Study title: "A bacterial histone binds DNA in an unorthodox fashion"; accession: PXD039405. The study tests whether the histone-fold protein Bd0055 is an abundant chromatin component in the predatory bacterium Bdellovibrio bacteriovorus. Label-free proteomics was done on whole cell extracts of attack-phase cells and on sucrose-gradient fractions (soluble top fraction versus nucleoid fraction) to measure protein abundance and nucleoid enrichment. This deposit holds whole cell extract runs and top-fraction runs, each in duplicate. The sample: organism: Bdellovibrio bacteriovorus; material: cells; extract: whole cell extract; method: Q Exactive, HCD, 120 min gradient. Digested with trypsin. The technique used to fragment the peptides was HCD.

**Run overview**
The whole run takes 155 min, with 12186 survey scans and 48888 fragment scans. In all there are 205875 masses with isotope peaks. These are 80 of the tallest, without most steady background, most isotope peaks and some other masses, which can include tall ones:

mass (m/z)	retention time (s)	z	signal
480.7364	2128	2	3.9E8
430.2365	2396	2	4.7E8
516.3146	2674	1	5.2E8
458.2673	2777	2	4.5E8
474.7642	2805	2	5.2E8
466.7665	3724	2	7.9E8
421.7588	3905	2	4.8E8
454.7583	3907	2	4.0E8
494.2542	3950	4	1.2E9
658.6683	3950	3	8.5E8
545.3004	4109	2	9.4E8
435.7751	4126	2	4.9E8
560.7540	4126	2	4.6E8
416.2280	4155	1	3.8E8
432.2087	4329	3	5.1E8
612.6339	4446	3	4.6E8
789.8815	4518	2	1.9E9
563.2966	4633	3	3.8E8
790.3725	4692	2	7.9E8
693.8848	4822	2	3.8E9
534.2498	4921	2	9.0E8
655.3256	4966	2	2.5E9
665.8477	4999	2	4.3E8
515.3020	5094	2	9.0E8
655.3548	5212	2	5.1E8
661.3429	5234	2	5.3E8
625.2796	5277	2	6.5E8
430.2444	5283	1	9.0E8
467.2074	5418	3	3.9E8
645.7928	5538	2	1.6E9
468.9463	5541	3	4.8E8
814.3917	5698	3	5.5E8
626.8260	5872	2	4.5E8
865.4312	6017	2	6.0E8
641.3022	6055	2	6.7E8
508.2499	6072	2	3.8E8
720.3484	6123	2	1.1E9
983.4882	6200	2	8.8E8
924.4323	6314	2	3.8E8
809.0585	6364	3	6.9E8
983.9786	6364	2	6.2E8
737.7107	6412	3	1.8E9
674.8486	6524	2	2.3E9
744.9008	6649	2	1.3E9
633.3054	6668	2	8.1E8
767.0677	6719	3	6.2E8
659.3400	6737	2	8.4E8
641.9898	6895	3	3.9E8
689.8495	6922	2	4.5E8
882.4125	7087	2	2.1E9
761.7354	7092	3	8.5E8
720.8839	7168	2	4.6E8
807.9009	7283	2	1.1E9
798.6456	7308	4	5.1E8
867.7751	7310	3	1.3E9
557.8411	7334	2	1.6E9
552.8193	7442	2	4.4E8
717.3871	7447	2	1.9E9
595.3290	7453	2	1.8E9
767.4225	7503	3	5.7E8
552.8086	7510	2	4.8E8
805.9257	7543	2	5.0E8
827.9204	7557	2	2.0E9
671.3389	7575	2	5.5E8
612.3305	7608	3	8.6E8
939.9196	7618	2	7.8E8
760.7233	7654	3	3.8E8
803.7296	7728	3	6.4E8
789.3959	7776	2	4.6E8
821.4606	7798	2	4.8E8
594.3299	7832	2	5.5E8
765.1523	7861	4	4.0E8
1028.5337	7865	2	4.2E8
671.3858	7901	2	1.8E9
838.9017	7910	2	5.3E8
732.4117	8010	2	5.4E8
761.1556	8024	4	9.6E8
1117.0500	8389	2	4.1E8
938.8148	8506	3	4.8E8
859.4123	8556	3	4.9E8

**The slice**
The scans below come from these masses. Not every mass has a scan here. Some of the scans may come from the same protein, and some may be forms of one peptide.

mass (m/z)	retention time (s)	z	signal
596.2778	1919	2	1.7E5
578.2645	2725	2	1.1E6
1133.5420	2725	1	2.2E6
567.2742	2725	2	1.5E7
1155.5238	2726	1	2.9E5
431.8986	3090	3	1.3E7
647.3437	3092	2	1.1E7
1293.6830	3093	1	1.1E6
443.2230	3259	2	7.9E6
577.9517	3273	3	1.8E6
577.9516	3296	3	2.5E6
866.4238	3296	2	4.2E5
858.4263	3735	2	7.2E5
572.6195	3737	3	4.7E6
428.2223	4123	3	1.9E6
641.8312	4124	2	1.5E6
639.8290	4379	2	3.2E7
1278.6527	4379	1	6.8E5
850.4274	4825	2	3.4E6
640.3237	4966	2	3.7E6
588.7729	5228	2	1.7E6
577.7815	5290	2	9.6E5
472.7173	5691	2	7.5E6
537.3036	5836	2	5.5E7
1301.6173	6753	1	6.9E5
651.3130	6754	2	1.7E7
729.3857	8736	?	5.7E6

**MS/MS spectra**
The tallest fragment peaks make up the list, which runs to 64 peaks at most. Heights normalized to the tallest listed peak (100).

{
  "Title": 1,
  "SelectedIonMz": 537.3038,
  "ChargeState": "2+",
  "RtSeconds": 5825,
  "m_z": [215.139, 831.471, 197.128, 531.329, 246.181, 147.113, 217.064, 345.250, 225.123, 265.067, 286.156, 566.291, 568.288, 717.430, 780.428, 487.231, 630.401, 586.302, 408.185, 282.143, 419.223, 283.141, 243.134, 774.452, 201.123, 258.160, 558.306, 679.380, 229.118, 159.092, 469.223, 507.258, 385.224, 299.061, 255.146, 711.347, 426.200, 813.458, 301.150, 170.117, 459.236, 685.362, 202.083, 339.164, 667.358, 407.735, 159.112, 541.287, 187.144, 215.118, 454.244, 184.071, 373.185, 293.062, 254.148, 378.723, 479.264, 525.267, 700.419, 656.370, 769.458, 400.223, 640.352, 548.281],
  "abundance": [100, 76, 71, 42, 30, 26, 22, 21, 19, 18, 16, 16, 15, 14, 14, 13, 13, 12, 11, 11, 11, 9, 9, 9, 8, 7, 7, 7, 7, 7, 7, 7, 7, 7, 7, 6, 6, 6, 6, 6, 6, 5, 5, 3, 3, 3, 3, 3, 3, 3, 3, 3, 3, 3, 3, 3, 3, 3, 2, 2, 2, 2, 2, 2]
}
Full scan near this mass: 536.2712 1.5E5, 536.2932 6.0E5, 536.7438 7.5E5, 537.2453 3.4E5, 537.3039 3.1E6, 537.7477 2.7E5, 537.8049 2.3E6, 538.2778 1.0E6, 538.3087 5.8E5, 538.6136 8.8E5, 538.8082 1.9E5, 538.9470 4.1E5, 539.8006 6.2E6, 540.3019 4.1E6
Interpretation: EIGGSVWVVK
Chance of being right: 99%
Interpreted peaks: 147.11 y1, 159.09 Imm-W, 184.07 internal GGS-H2O, 202.08 internal GGS, 215.14 a2, 225.12 b2-H2O, 243.13 b2, 246.18 y2, 258.16 internal VW-CO, 282.14 b3-H2O, 286.16 internal VW, 301.15 internal GGSV, 339.16 b4-H2O, 345.25 y3, 373.19 internal SVW, 378.72 y7-H2O 2+, 385.22 internal VWV, 426.20 b5-H2O, 525.27 b6-H2O, 531.33 y4, 630.40 y5, 711.35 b7-H2O, 717.43 y6, 774.45 y7, 813.46 y8-H2O, 831.47 y8

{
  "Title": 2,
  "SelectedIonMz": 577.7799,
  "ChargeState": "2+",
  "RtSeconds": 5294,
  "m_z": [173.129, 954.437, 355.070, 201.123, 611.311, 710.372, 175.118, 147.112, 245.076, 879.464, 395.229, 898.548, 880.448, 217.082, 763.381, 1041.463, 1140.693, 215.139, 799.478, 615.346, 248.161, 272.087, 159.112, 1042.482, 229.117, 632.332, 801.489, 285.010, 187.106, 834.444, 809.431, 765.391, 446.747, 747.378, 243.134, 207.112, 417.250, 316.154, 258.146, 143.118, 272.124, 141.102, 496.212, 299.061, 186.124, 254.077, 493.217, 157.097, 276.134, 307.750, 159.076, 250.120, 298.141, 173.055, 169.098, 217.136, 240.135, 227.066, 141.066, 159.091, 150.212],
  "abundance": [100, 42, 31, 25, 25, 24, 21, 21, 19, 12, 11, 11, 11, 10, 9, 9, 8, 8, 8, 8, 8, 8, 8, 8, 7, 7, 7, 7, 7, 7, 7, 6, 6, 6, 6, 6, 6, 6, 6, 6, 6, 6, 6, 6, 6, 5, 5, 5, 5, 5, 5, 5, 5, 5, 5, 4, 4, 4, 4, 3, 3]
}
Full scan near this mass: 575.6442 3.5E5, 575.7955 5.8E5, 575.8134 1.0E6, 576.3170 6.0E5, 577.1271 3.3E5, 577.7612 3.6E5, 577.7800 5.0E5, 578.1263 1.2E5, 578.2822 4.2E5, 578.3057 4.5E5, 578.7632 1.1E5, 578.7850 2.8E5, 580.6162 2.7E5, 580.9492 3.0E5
Interpretation: SLDEVSEFTK
Chance of being right: 99%
Interpreted peaks: 147.11 y1, 159.11 internal VS-CO, 169.10 internal VS-H2O, 173.13 a2, 187.11 internal VS, 201.12 b2, 217.08 internal SE, 227.07 internal DE-H2O, 229.12 internal LD, 245.08 internal DE, 248.16 y2, 298.14 b3-H2O, 316.15 b3, 395.23 y3, 611.31 y5, 710.37 y6, 954.44 y8

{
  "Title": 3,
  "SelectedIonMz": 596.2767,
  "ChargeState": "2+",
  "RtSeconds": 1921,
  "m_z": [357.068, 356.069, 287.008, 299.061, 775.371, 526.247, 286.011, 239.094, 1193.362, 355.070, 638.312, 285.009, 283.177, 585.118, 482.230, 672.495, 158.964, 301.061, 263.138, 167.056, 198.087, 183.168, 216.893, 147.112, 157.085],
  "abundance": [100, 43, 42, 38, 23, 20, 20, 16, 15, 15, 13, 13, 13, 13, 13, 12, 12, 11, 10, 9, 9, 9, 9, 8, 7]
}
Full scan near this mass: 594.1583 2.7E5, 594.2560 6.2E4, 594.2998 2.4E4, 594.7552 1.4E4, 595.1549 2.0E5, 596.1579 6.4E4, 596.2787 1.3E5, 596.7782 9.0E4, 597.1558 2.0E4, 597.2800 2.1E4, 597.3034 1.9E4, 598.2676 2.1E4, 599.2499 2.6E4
Interpretation: (+42.01)-M(+15.99)NIHEYQAK
Chance of being right: 80%
Close rivals: (+42.01)-M(+15.99)NLHEYQAK - 10%
Interpreted peaks (first sequence): 147.11 y1, 638.31 y5, 775.37 y6

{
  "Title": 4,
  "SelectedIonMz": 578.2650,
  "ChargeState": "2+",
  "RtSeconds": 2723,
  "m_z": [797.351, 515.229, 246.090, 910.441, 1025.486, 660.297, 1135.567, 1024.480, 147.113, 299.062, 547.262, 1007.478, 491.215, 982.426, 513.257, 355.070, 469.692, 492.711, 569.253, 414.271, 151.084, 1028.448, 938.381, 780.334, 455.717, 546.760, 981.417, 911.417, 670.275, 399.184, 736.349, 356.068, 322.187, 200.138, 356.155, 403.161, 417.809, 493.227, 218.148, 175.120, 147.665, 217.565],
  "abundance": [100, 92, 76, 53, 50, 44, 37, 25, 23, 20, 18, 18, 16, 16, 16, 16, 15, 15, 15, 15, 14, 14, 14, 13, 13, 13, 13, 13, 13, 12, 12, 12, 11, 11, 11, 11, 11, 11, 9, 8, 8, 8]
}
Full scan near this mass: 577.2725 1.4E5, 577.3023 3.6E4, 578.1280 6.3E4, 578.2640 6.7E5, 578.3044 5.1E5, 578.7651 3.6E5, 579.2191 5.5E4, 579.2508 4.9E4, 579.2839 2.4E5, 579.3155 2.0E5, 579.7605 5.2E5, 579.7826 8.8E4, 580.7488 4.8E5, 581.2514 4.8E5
Interpretation: MNIHEYQAK with a sodium ion in place of a proton (+21.982 Da); the site is not settled
Chance of being right: 90%
Interpreted peaks: 147.11 y1, 200.14 y2-H2O, 218.15 y2, 246.09 b2, 399.18 y6 2+, 455.72 y7 2+, 469.69 b7 2+, 569.25 precursor-H2O 2+, 660.30 y5, 780.33 y6-NH3, 797.35 y6, 910.44 y7, 938.38 b7, 1024.48 y8

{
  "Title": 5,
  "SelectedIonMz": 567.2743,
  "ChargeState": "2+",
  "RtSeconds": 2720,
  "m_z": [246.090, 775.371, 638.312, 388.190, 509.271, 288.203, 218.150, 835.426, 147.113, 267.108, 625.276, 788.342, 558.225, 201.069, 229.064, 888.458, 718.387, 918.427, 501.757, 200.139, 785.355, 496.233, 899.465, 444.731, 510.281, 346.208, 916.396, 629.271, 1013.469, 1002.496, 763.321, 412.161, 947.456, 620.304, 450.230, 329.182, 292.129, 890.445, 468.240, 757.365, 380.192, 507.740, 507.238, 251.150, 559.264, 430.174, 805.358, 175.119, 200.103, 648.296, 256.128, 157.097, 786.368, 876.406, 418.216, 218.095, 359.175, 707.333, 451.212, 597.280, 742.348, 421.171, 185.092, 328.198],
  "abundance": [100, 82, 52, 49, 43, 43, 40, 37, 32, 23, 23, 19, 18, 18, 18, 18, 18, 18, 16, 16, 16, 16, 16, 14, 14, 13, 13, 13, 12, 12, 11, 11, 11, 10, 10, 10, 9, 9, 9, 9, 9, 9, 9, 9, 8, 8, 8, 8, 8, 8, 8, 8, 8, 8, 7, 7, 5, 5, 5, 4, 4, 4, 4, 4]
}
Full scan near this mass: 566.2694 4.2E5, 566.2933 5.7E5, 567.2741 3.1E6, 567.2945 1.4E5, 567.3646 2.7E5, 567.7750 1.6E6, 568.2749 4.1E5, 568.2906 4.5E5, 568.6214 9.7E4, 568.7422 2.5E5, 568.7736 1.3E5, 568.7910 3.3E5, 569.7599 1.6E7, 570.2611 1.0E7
Against scan 4, this peptide measures about 21.98 Da lighter. Shared peaks include that scan's b2, y1 and y2. Shifted by that mass, divided by the ion's charge: scan 4's b7 to 916.40, y5 to 638.31, y6 to 775.37, y6 2+ to 388.19, y7 to 888.46.
Interpretation: MNIHEYQAK
Chance of being right: 85%
Close rivals: MNLHEYQAK - 10%
Interpreted peaks (first sequence): 147.11 y1, 200.10 internal QA, 200.14 y2-H2O, 218.10 a2, 218.15 y2, 229.06 b2-NH3, 246.09 b2, 251.15 internal IH, 267.11 internal HE, 292.13 internal YQ, 328.20 y3-H2O, 329.18 y3-NH3, 346.21 y3, 359.18 b3, 380.19 internal IHE, 388.19 y6 2+, 412.16 internal HEY-H2O, 421.17 internal EYQ, 430.17 internal HEY, 444.73 y7 2+, 468.24 a4, 496.23 b4, 501.76 y8 2+, 509.27 y4, 597.28 a5, 620.30 y5-H2O, 625.28 b5, 638.31 y5, 757.37 y6-H2O, 775.37 y6, 788.34 b6, 888.46 y7, 916.40 b7, 1002.50 y8

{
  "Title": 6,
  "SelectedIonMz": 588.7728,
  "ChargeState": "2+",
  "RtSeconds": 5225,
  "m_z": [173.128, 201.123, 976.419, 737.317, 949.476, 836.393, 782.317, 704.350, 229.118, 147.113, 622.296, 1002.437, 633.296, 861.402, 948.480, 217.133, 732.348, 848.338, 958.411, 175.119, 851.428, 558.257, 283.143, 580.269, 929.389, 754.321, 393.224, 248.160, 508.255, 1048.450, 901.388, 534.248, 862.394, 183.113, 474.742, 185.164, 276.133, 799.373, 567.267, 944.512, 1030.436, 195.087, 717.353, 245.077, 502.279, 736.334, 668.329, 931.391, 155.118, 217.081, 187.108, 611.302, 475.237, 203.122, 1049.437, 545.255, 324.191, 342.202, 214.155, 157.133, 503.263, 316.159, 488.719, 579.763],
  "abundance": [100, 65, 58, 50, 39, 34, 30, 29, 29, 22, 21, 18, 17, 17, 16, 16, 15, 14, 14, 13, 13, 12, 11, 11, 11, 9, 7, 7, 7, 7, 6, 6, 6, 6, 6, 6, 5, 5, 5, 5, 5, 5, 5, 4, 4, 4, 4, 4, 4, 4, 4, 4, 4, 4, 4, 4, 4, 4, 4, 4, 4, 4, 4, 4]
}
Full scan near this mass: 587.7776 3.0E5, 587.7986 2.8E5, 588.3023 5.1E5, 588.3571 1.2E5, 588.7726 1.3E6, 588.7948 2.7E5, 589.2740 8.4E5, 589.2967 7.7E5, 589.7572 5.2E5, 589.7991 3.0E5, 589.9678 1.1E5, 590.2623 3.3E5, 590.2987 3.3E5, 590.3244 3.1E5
Relative to scan 2, the neutral mass is about 21.99 Da heavier. The peaks in common include that scan's b2, y1 and y2. Shifted by that mass: that scan's y5 to 633.30, y6 to 732.35, y8 to 976.42.
Interpretation: SLDEVSEFTK + a sodium ion in place of a proton (+21.982 Da) (site open)
Chance of being right: 90%
Interpreted peaks: 147.11 y1, 173.13 a2, 183.11 b2-H2O, 187.11 internal VS, 201.12 b2, 217.08 internal DE-CO, 229.12 internal LD, 245.08 internal DE, 248.16 y2, 488.72 y8 2+, 545.26 y9 2+, 579.76 precursor-H2O 2+, 580.27 precursor-NH3 2+, 633.30 y5, 732.35 y6, 754.32 a7, 782.32 b7, 861.40 y7, 901.39 a8, 929.39 b8, 958.41 y8-H2O, 976.42 y8, 1002.44 a9, 1030.44 b9

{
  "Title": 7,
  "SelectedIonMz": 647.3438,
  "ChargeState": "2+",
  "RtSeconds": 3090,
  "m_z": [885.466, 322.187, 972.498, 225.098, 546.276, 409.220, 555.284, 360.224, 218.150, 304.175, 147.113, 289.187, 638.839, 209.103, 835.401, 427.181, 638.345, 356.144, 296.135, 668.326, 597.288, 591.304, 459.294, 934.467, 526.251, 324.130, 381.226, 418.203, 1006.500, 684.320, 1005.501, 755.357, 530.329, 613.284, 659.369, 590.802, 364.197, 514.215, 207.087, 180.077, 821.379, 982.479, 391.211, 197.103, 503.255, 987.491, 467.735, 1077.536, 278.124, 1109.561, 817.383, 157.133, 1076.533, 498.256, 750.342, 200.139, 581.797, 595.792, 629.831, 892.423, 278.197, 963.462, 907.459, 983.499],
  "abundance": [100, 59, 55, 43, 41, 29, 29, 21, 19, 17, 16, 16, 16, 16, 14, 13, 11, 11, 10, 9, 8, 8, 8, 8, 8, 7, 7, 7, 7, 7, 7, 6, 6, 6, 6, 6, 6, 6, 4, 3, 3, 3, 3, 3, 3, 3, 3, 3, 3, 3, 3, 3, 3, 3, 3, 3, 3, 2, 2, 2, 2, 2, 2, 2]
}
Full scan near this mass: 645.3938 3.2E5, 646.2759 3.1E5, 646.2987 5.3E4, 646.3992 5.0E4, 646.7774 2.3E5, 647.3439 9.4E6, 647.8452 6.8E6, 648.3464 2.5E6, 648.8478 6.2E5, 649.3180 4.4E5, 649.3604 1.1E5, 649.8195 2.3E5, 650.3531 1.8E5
Interpretation: LAHSPEEAVAAAK
Chance of being right: 99%
Interpreted peaks: 147.11 y1, 157.13 a2, 197.10 internal HS-CO, 200.14 y2-H2O, 207.09 internal HS-H2O, 209.10 internal AH, 218.15 y2, 225.10 internal HS, 278.12 internal AHS-H2O, 289.19 y3, 296.14 internal AHS, 304.18 b3-H2O, 322.19 b3, 356.14 internal PEE, 360.22 y4, 381.23 a4, 391.21 b4-H2O, 409.22 b4, 418.20 b8 2+, 427.18 internal PEEA, 459.29 y5, 467.74 b9 2+, 503.26 b10 2+, 526.25 internal PEEAV, 530.33 y6, 546.28 y11-H2O 2+, 555.28 y11 2+, 581.80 y12-H2O 2+, 590.80 y12 2+, 591.30 y12 2+ M+1, 597.29 internal PEEAVA, 638.35 precursor-H2O 2+, 638.84 precursor-NH3 2+, 659.37 y7, 817.38 b8-H2O, 835.40 b8, 885.47 y9, 934.47 b9, 972.50 y10, 987.49 b10-H2O, 1005.50 b10, 1006.50 b10 M+1, 1076.53 b11, 1077.54 b11 M+1, 1109.56 y11

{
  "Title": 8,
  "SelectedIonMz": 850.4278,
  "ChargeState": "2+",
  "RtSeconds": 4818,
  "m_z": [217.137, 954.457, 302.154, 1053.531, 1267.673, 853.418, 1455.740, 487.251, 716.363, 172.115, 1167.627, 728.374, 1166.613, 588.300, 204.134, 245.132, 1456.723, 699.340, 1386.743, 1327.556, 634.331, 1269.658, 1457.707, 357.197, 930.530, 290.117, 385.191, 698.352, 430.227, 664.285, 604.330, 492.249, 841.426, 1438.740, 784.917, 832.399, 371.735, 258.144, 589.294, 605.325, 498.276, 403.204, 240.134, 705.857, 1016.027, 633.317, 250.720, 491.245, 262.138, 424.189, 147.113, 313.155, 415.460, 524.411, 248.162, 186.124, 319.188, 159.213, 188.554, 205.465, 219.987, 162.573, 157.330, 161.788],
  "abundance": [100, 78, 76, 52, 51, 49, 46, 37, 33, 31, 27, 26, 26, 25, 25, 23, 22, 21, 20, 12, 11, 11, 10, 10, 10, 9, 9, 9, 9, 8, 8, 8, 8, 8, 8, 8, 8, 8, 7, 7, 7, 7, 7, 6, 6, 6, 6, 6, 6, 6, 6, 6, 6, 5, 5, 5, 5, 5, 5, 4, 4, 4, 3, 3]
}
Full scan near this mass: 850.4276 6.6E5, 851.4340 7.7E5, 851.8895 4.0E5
Interpretation: MIGMTLVTHQTGPEGK
Chance of being right: 99%
Interpreted peaks: 147.11 y1, 186.12 y2-H2O, 204.13 y2, 217.14 a2, 245.13 b2, 290.12 internal GMT, 302.15 b3, 403.20 internal IGMT, 430.23 y4, 487.25 y5, 588.30 y6, 634.33 y12 2+, 698.35 y7-H2O, 699.34 y7-NH3, 716.36 y7, 728.37 y14 2+, 784.92 y15 2+, 841.43 precursor-H2O 2+, 853.42 y8, 954.46 y9, 1053.53 y10, 1166.61 y11, 1267.67 y12, 1455.74 y14

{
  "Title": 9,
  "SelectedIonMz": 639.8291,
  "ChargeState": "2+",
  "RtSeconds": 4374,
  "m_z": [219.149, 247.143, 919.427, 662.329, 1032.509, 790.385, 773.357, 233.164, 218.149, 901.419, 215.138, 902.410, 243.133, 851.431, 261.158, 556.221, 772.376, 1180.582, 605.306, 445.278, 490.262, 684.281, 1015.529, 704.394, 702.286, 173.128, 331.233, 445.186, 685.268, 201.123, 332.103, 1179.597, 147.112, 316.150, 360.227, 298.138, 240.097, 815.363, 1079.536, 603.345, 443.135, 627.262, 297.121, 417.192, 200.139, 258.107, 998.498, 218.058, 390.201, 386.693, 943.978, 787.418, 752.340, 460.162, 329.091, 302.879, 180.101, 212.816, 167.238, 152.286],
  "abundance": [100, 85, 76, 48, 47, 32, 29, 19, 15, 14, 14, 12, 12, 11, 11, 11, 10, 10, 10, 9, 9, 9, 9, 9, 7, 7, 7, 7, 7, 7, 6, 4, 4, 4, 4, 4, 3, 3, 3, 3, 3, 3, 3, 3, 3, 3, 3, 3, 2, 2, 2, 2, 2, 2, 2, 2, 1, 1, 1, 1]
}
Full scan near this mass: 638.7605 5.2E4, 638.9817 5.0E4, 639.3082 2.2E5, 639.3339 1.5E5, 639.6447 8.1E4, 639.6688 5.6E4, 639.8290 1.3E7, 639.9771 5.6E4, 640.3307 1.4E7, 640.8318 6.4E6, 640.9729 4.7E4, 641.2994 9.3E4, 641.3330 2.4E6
Interpretation: VFIEQGC(+57.02)NIAK
Chance of being right: 99%
Interpreted peaks: 147.11 y1, 200.14 y2-H2O, 201.12 y2-NH3, 215.14 internal IE-CO, 218.06 internal GC(+57.02), 218.15 y2, 219.15 a2, 233.16 internal FI-CO, 240.10 internal EQ-H2O, 243.13 internal IE, 247.14 b2, 258.11 internal EQ, 261.16 internal FI, 331.23 y3, 332.10 internal GC(+57.02)N, 360.23 b3, 390.20 internal FIE, 445.19 internal GC(+57.02)NI, 445.28 y4, 460.16 internal QGC(+57.02)N, 605.31 y5, 662.33 y6, 773.36 y7-NH3, 790.39 y7, 901.42 y8-H2O, 919.43 y8, 1032.51 y9

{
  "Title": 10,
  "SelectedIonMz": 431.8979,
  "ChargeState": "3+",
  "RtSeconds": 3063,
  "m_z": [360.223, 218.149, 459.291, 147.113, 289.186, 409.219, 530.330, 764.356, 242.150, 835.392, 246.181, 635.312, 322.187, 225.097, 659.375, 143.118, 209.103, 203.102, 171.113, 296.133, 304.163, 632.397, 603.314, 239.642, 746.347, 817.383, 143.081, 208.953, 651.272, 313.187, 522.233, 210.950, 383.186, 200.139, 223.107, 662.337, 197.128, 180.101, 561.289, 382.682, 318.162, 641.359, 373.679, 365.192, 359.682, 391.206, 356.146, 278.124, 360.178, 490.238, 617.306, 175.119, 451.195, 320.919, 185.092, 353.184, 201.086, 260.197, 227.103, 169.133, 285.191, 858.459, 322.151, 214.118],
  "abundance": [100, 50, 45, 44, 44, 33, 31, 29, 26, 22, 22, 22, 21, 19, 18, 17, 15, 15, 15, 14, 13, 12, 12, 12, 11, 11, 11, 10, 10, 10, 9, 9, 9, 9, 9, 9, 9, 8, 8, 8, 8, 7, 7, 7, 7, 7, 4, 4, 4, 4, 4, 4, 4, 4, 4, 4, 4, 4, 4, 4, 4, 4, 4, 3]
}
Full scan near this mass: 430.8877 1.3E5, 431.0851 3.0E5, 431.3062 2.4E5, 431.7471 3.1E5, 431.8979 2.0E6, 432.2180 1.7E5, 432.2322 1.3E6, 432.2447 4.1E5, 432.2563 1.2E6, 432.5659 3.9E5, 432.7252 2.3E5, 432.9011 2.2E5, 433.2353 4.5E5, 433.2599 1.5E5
Same neutral mass as scan 7, at another charge and at about the same time. The peaks in common include scan 7's b8, y1, y2, y3, y4, y5, y6 and y7.
Interpretation: LAHSPEEAVAAAK
Chance of being right: 99%
Interpreted peaks: 143.08 internal AA, 143.12 internal AV-CO, 147.11 y1, 171.11 internal AV, 185.09 internal SP, 200.14 y2-H2O, 201.09 internal EA, 209.10 internal AH, 214.12 internal AAA, 218.15 y2, 225.10 internal HS, 227.10 internal PE, 242.15 internal AVA, 278.12 internal AHS-H2O, 289.19 y3, 296.13 internal AHS, 313.19 internal AVAA, 318.16 b6 2+, 322.15 internal HSP, 322.19 b3, 356.15 internal PEE, 360.22 y4, 373.68 b7-H2O 2+, 382.68 b7 2+, 391.21 b4-H2O, 409.22 b4, 451.20 internal HSPE, 459.29 y5, 530.33 y6, 617.31 b6-H2O, 635.31 b6, 641.36 y7-H2O, 659.38 y7, 746.35 b7-H2O, 764.36 b7, 817.38 b8-H2O, 835.39 b8

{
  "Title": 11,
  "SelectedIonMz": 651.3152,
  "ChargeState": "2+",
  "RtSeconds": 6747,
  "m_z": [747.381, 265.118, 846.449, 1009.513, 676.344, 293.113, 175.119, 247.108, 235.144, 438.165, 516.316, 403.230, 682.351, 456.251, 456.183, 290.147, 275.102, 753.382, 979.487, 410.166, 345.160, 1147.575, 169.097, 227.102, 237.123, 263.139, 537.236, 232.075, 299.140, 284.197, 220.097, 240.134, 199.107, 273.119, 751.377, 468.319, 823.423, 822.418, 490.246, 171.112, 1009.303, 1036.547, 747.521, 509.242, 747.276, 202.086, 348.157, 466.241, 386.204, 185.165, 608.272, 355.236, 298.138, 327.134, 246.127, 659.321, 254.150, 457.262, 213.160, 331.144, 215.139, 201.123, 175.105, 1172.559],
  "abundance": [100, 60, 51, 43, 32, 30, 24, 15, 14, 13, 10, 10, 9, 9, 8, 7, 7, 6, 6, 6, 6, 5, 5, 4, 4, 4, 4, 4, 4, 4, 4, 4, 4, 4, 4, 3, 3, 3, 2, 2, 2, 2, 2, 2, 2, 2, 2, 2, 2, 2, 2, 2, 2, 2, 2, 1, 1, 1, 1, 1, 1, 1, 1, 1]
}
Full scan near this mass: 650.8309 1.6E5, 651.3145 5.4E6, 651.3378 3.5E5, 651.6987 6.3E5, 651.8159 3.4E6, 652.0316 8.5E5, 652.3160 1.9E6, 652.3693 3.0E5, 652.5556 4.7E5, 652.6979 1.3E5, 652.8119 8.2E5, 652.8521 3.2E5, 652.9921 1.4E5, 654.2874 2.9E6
Interpretation: EYYVAC(+57.02)LIDR
Chance of being right: 99%
Interpreted peaks: 171.11 internal VA, 175.12 y1, 232.08 internal AC(+57.02), 235.14 internal YV-CO, 263.14 internal YV, 265.12 a2, 273.12 y2-NH3, 275.10 b2-H2O, 290.15 y2, 293.11 b2, 299.14 internal YY-CO, 327.13 internal YY, 331.14 internal VAC(+57.02), 345.16 internal AC(+57.02)L, 386.20 y3-NH3, 403.23 y3, 438.17 b3-H2O, 516.32 y4, 537.24 b4-H2O, 608.27 b5-H2O, 659.32 y5-NH3, 676.34 y5, 747.38 y6, 846.45 y7, 1009.51 y8
Likely interfering peptide: LVALAVPAAPAPEAPEPPSR [z=3] - 213.16 b2, 284.20 b3, 468.32 b5, 682.35 y6, 979.49 y9, 1147.58 y11

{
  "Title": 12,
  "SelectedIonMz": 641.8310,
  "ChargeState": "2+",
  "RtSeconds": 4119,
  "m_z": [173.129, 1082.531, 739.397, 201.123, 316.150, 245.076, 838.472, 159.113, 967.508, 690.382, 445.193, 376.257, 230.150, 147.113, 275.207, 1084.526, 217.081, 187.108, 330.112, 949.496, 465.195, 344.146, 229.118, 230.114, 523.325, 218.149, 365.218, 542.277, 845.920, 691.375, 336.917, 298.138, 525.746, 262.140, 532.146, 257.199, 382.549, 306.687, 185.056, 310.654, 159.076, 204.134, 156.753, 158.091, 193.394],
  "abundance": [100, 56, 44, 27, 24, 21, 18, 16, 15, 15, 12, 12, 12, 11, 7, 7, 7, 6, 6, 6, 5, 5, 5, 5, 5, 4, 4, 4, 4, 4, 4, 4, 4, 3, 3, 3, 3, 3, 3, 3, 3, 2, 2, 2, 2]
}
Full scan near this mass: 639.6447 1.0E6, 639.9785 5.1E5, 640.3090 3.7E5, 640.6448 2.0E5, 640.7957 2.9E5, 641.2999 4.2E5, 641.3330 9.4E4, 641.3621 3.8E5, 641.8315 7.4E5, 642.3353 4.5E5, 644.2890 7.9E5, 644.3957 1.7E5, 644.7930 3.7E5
Against scan 2, this peptide measures about 128.10 Da heavier. Recurring here: that scan's b2, b3 and y1. Shifted by that mass: that scan's y2 to 376.26 (y3 here), y3 to 523.33 (y4 here), y5 to 739.40 (y6 here), y6 to 838.47 (y7 here), y8 to 1082.53 (y9 here).
Interpretation: SLDEVSEFTKK
Chance of being right: 99%
Interpreted peaks: 147.11 y1, 159.11 internal VS-CO, 173.13 a2, 187.11 internal VS, 201.12 b2, 217.08 internal SE, 229.12 internal LD, 230.15 internal TK, 245.08 internal DE, 257.20 y2-H2O, 275.21 y2, 298.14 b3-H2O, 316.15 b3, 344.15 internal DEV, 376.26 y3, 445.19 b4, 465.20 internal SEFT, 523.33 y4, 739.40 y6, 838.47 y7, 949.50 y8-H2O, 967.51 y8, 1082.53 y9

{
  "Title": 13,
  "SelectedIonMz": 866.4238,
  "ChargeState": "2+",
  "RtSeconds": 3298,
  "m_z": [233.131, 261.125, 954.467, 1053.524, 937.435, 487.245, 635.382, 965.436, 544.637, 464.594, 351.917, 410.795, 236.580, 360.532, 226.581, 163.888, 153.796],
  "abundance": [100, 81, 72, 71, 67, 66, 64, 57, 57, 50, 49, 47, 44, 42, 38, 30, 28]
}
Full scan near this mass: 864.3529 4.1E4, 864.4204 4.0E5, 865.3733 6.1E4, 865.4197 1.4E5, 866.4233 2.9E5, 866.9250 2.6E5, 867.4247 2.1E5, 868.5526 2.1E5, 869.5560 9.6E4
Relative to scan 8, the neutral mass is about 31.99 Da heavier. Shared peaks include that scan's y5, y9 and y10.
Interpretation: M(+15.99)IGM(+15.99)TLVTHQTGPEGK
Chance of being right: 90%
Interpreted peaks: 233.13 a2, 261.13 b2, 487.25 y5, 937.44 y9-NH3, 954.47 y9, 1053.52 y10

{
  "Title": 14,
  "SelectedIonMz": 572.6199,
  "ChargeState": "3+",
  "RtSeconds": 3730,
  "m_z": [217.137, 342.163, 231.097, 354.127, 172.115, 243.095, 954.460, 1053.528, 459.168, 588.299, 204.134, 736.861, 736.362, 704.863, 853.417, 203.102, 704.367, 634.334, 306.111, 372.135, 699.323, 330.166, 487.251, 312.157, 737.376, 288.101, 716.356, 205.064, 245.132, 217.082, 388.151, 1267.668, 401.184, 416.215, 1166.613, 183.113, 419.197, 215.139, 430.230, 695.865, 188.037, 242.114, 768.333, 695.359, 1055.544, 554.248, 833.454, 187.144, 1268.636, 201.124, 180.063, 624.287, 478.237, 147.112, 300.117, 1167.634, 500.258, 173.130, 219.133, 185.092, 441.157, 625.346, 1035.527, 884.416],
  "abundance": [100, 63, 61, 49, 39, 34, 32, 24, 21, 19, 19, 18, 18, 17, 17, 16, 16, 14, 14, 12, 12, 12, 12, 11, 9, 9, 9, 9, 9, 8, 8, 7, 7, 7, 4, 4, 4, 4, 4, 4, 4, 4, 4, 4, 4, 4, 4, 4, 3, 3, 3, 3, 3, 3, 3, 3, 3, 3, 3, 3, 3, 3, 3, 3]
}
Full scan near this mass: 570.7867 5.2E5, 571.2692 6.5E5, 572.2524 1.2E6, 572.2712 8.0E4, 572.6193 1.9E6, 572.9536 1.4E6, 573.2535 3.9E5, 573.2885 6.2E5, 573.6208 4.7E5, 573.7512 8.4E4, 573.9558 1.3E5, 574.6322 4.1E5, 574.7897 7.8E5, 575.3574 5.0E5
Against scan 13, the neutral mass is about 16.00 Da lighter. Recurring here: that scan's y5, y9 and y10. Shifted by that mass: that scan's b2 to 245.13.
Interpretation: MIGM(+15.99)TLVTHQTGPEGK
Chance of being right: 99%
Interpreted peaks: 147.11 y1, 204.13 y2, 217.14 a2, 245.13 b2, 288.10 internal GM(+15.99)T-H2O, 306.11 internal GM(+15.99)T, 419.20 internal IGM(+15.99)T, 430.23 y4, 487.25 y5, 588.30 y6, 634.33 y12 2+, 699.32 y7-NH3, 704.37 y14-CH4SO 2+, 704.86 y14-CH4SO 2+ M+1, 716.36 y7, 736.36 y14 2+, 736.86 y14 2+ M+1, 853.42 y8, 954.46 y9, 1035.53 y10-H2O, 1053.53 y10, 1166.61 y11, 1267.67 y12

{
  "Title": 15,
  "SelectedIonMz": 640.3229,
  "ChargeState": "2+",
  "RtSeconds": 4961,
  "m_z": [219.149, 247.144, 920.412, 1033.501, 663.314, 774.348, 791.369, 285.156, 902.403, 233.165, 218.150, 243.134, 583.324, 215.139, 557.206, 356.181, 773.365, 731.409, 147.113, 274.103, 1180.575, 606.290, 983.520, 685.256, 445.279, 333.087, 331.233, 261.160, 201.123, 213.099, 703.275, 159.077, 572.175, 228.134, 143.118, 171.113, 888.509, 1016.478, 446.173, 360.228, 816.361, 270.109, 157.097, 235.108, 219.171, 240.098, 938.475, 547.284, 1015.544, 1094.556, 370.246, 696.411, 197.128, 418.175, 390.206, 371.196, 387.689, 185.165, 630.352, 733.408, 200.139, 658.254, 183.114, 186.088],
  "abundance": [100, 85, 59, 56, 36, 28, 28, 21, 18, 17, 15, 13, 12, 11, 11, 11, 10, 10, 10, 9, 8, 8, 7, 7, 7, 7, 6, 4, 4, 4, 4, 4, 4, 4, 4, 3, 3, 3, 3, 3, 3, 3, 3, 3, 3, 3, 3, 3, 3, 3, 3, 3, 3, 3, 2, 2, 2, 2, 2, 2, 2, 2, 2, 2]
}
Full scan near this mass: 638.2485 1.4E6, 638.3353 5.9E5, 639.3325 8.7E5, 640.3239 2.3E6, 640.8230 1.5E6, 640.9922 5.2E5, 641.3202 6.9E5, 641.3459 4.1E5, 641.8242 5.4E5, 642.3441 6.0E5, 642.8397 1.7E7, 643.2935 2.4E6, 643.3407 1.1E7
Against scan 9, the neutral mass is about 0.99 Da heavier. The peaks in common include that scan's b2, b3, y1, y2 and y3. Moved by the same mass: scan 9's y5 to 606.29, y6 to 663.31, y7 to 791.37, y8 to 920.41, y9 to 1033.50.
Interpretation: VFIEQGC(+57.02)N(+0.98)IAK
Chance of being right: 98%
Interpreted peaks: 147.11 y1, 186.09 internal QG, 200.14 y2-H2O, 201.12 y2-NH3, 215.14 internal IE-CO, 218.15 y2, 219.15 a2, 233.17 internal FI-CO, 243.13 internal IE, 247.14 b2, 261.16 internal FI, 331.23 y3, 333.09 internal GC(+57.02)N(+0.98), 360.23 b3, 446.17 internal GC(+57.02)N(+0.98)I, 606.29 y5, 663.31 y6, 774.35 y7-NH3, 791.37 y7, 902.40 y8-H2O, 920.41 y8, 1016.48 y9-NH3, 1033.50 y9, 1180.58 y10

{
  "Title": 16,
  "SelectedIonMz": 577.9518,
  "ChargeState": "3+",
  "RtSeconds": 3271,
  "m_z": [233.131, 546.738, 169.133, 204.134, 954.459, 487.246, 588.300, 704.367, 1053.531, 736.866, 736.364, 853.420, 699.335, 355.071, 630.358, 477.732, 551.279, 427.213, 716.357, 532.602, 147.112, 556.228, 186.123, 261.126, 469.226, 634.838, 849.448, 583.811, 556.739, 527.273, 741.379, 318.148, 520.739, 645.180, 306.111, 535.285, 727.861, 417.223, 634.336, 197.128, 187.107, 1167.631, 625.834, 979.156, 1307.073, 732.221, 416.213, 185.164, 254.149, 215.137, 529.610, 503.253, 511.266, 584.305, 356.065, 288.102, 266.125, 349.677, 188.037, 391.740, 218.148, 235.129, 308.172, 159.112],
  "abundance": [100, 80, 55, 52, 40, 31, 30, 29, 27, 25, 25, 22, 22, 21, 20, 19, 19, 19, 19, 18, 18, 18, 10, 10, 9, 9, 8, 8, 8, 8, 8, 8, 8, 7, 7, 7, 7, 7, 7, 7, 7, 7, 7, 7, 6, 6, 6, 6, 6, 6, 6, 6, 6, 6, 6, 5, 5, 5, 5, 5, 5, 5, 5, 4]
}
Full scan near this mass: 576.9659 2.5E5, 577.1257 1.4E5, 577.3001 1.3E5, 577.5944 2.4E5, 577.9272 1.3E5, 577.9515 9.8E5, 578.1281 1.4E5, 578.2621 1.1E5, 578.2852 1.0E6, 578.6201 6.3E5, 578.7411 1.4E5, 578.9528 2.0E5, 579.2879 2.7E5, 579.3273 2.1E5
Same neutral mass as scan 13, at another charge and at about the same time. Recurring here: scan 13's b2, y5, y9 and y10.
Interpretation: M(+15.99)IGM(+15.99)TLVTHQTGPEGK
Chance of being right: 99%
Interpreted peaks: 147.11 y1, 186.12 y2-H2O, 187.11 y2-NH3, 197.13 b2-CH4SO, 204.13 y2, 215.14 internal TL, 233.13 a2, 235.13 y5-H2O 2+, 254.15 b3-CH4SO, 261.13 b2, 266.13 internal HQ, 288.10 internal GM(+15.99)T-H2O, 306.11 internal GM(+15.99)T, 318.15 b3, 349.68 y7-H2O 2+, 427.21 y8 2+, 469.23 y9-NH3 2+, 477.73 y9 2+, 487.25 y5, 527.27 y10 2+, 583.81 y11 2+, 588.30 y6, 634.34 y12 2+, 634.84 y12 2+ M+1, 699.34 y7-NH3, 704.37 y14-CH4SO 2+, 716.36 y7, 727.86 y14-NH3 2+, 736.36 y14 2+, 736.87 y14 2+ M+1, 853.42 y8, 954.46 y9, 1053.53 y10

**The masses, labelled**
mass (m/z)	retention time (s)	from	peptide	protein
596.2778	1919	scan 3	(+42.01)-M(+15.99)NIHEYQAK (I or L uncertain)	sucC
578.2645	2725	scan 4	MNIHEYQAK and a sodium ion in place of a proton (+21.982 Da), position not fixed by the fragments	sucC
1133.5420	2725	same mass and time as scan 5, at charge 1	MNIHEYQAK	sucC
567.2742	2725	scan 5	MNIHEYQAK	sucC
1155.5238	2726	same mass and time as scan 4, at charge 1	MNIHEYQAK and a sodium ion in place of a proton (+21.982 Da), position not fixed by the fragments	sucC
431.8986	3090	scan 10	LAHSPEEAVAAAK	sucC
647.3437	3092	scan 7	LAHSPEEAVAAAK	sucC
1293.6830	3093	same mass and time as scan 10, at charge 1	LAHSPEEAVAAAK	sucC
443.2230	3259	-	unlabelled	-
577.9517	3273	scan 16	M(+15.99)IGM(+15.99)TLVTHQTGPEGK	sucC
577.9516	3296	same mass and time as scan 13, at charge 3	M(+15.99)IGM(+15.99)TLVTHQTGPEGK	sucC
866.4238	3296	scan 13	M(+15.99)IGM(+15.99)TLVTHQTGPEGK	sucC
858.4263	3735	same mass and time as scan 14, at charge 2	MIGM(+15.99)TLVTHQTGPEGK	sucC
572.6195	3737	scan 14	MIGM(+15.99)TLVTHQTGPEGK	sucC
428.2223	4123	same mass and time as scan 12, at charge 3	SLDEVSEFTKK	sucC
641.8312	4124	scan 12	SLDEVSEFTKK	sucC
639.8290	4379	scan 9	VFIEQGC(+57.02)NIAK	sucC
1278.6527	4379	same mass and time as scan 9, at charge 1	VFIEQGC(+57.02)NIAK	sucC
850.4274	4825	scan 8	MIGMTLVTHQTGPEGK	sucC
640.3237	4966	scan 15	VFIEQGC(+57.02)N(+0.98)IAK	sucC
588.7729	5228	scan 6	SLDEVSEFTK, carrying a sodium ion in place of a proton (+21.982 Da) at an undetermined site	sucC
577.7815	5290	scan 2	SLDEVSEFTK	sucC
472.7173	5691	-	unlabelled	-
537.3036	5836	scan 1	EIGGSVWVVK	sucC
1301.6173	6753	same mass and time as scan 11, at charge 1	EYYVAC(+57.02)LIDR	sucC
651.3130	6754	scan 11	EYYVAC(+57.02)LIDR	sucC
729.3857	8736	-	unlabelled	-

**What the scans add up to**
- Scans 1, 2, 3, 4, 5, 6, 7, 8, 9, 10, 11, 12, 13, 14, 15 and 16: 8 peptides of Succinate--CoA ligase [ADP-forming] subunit beta (sucC, Q6MGW1). These scans cover residues 1-9, 24-46, 65-91 and 96-116 of its 387 residues.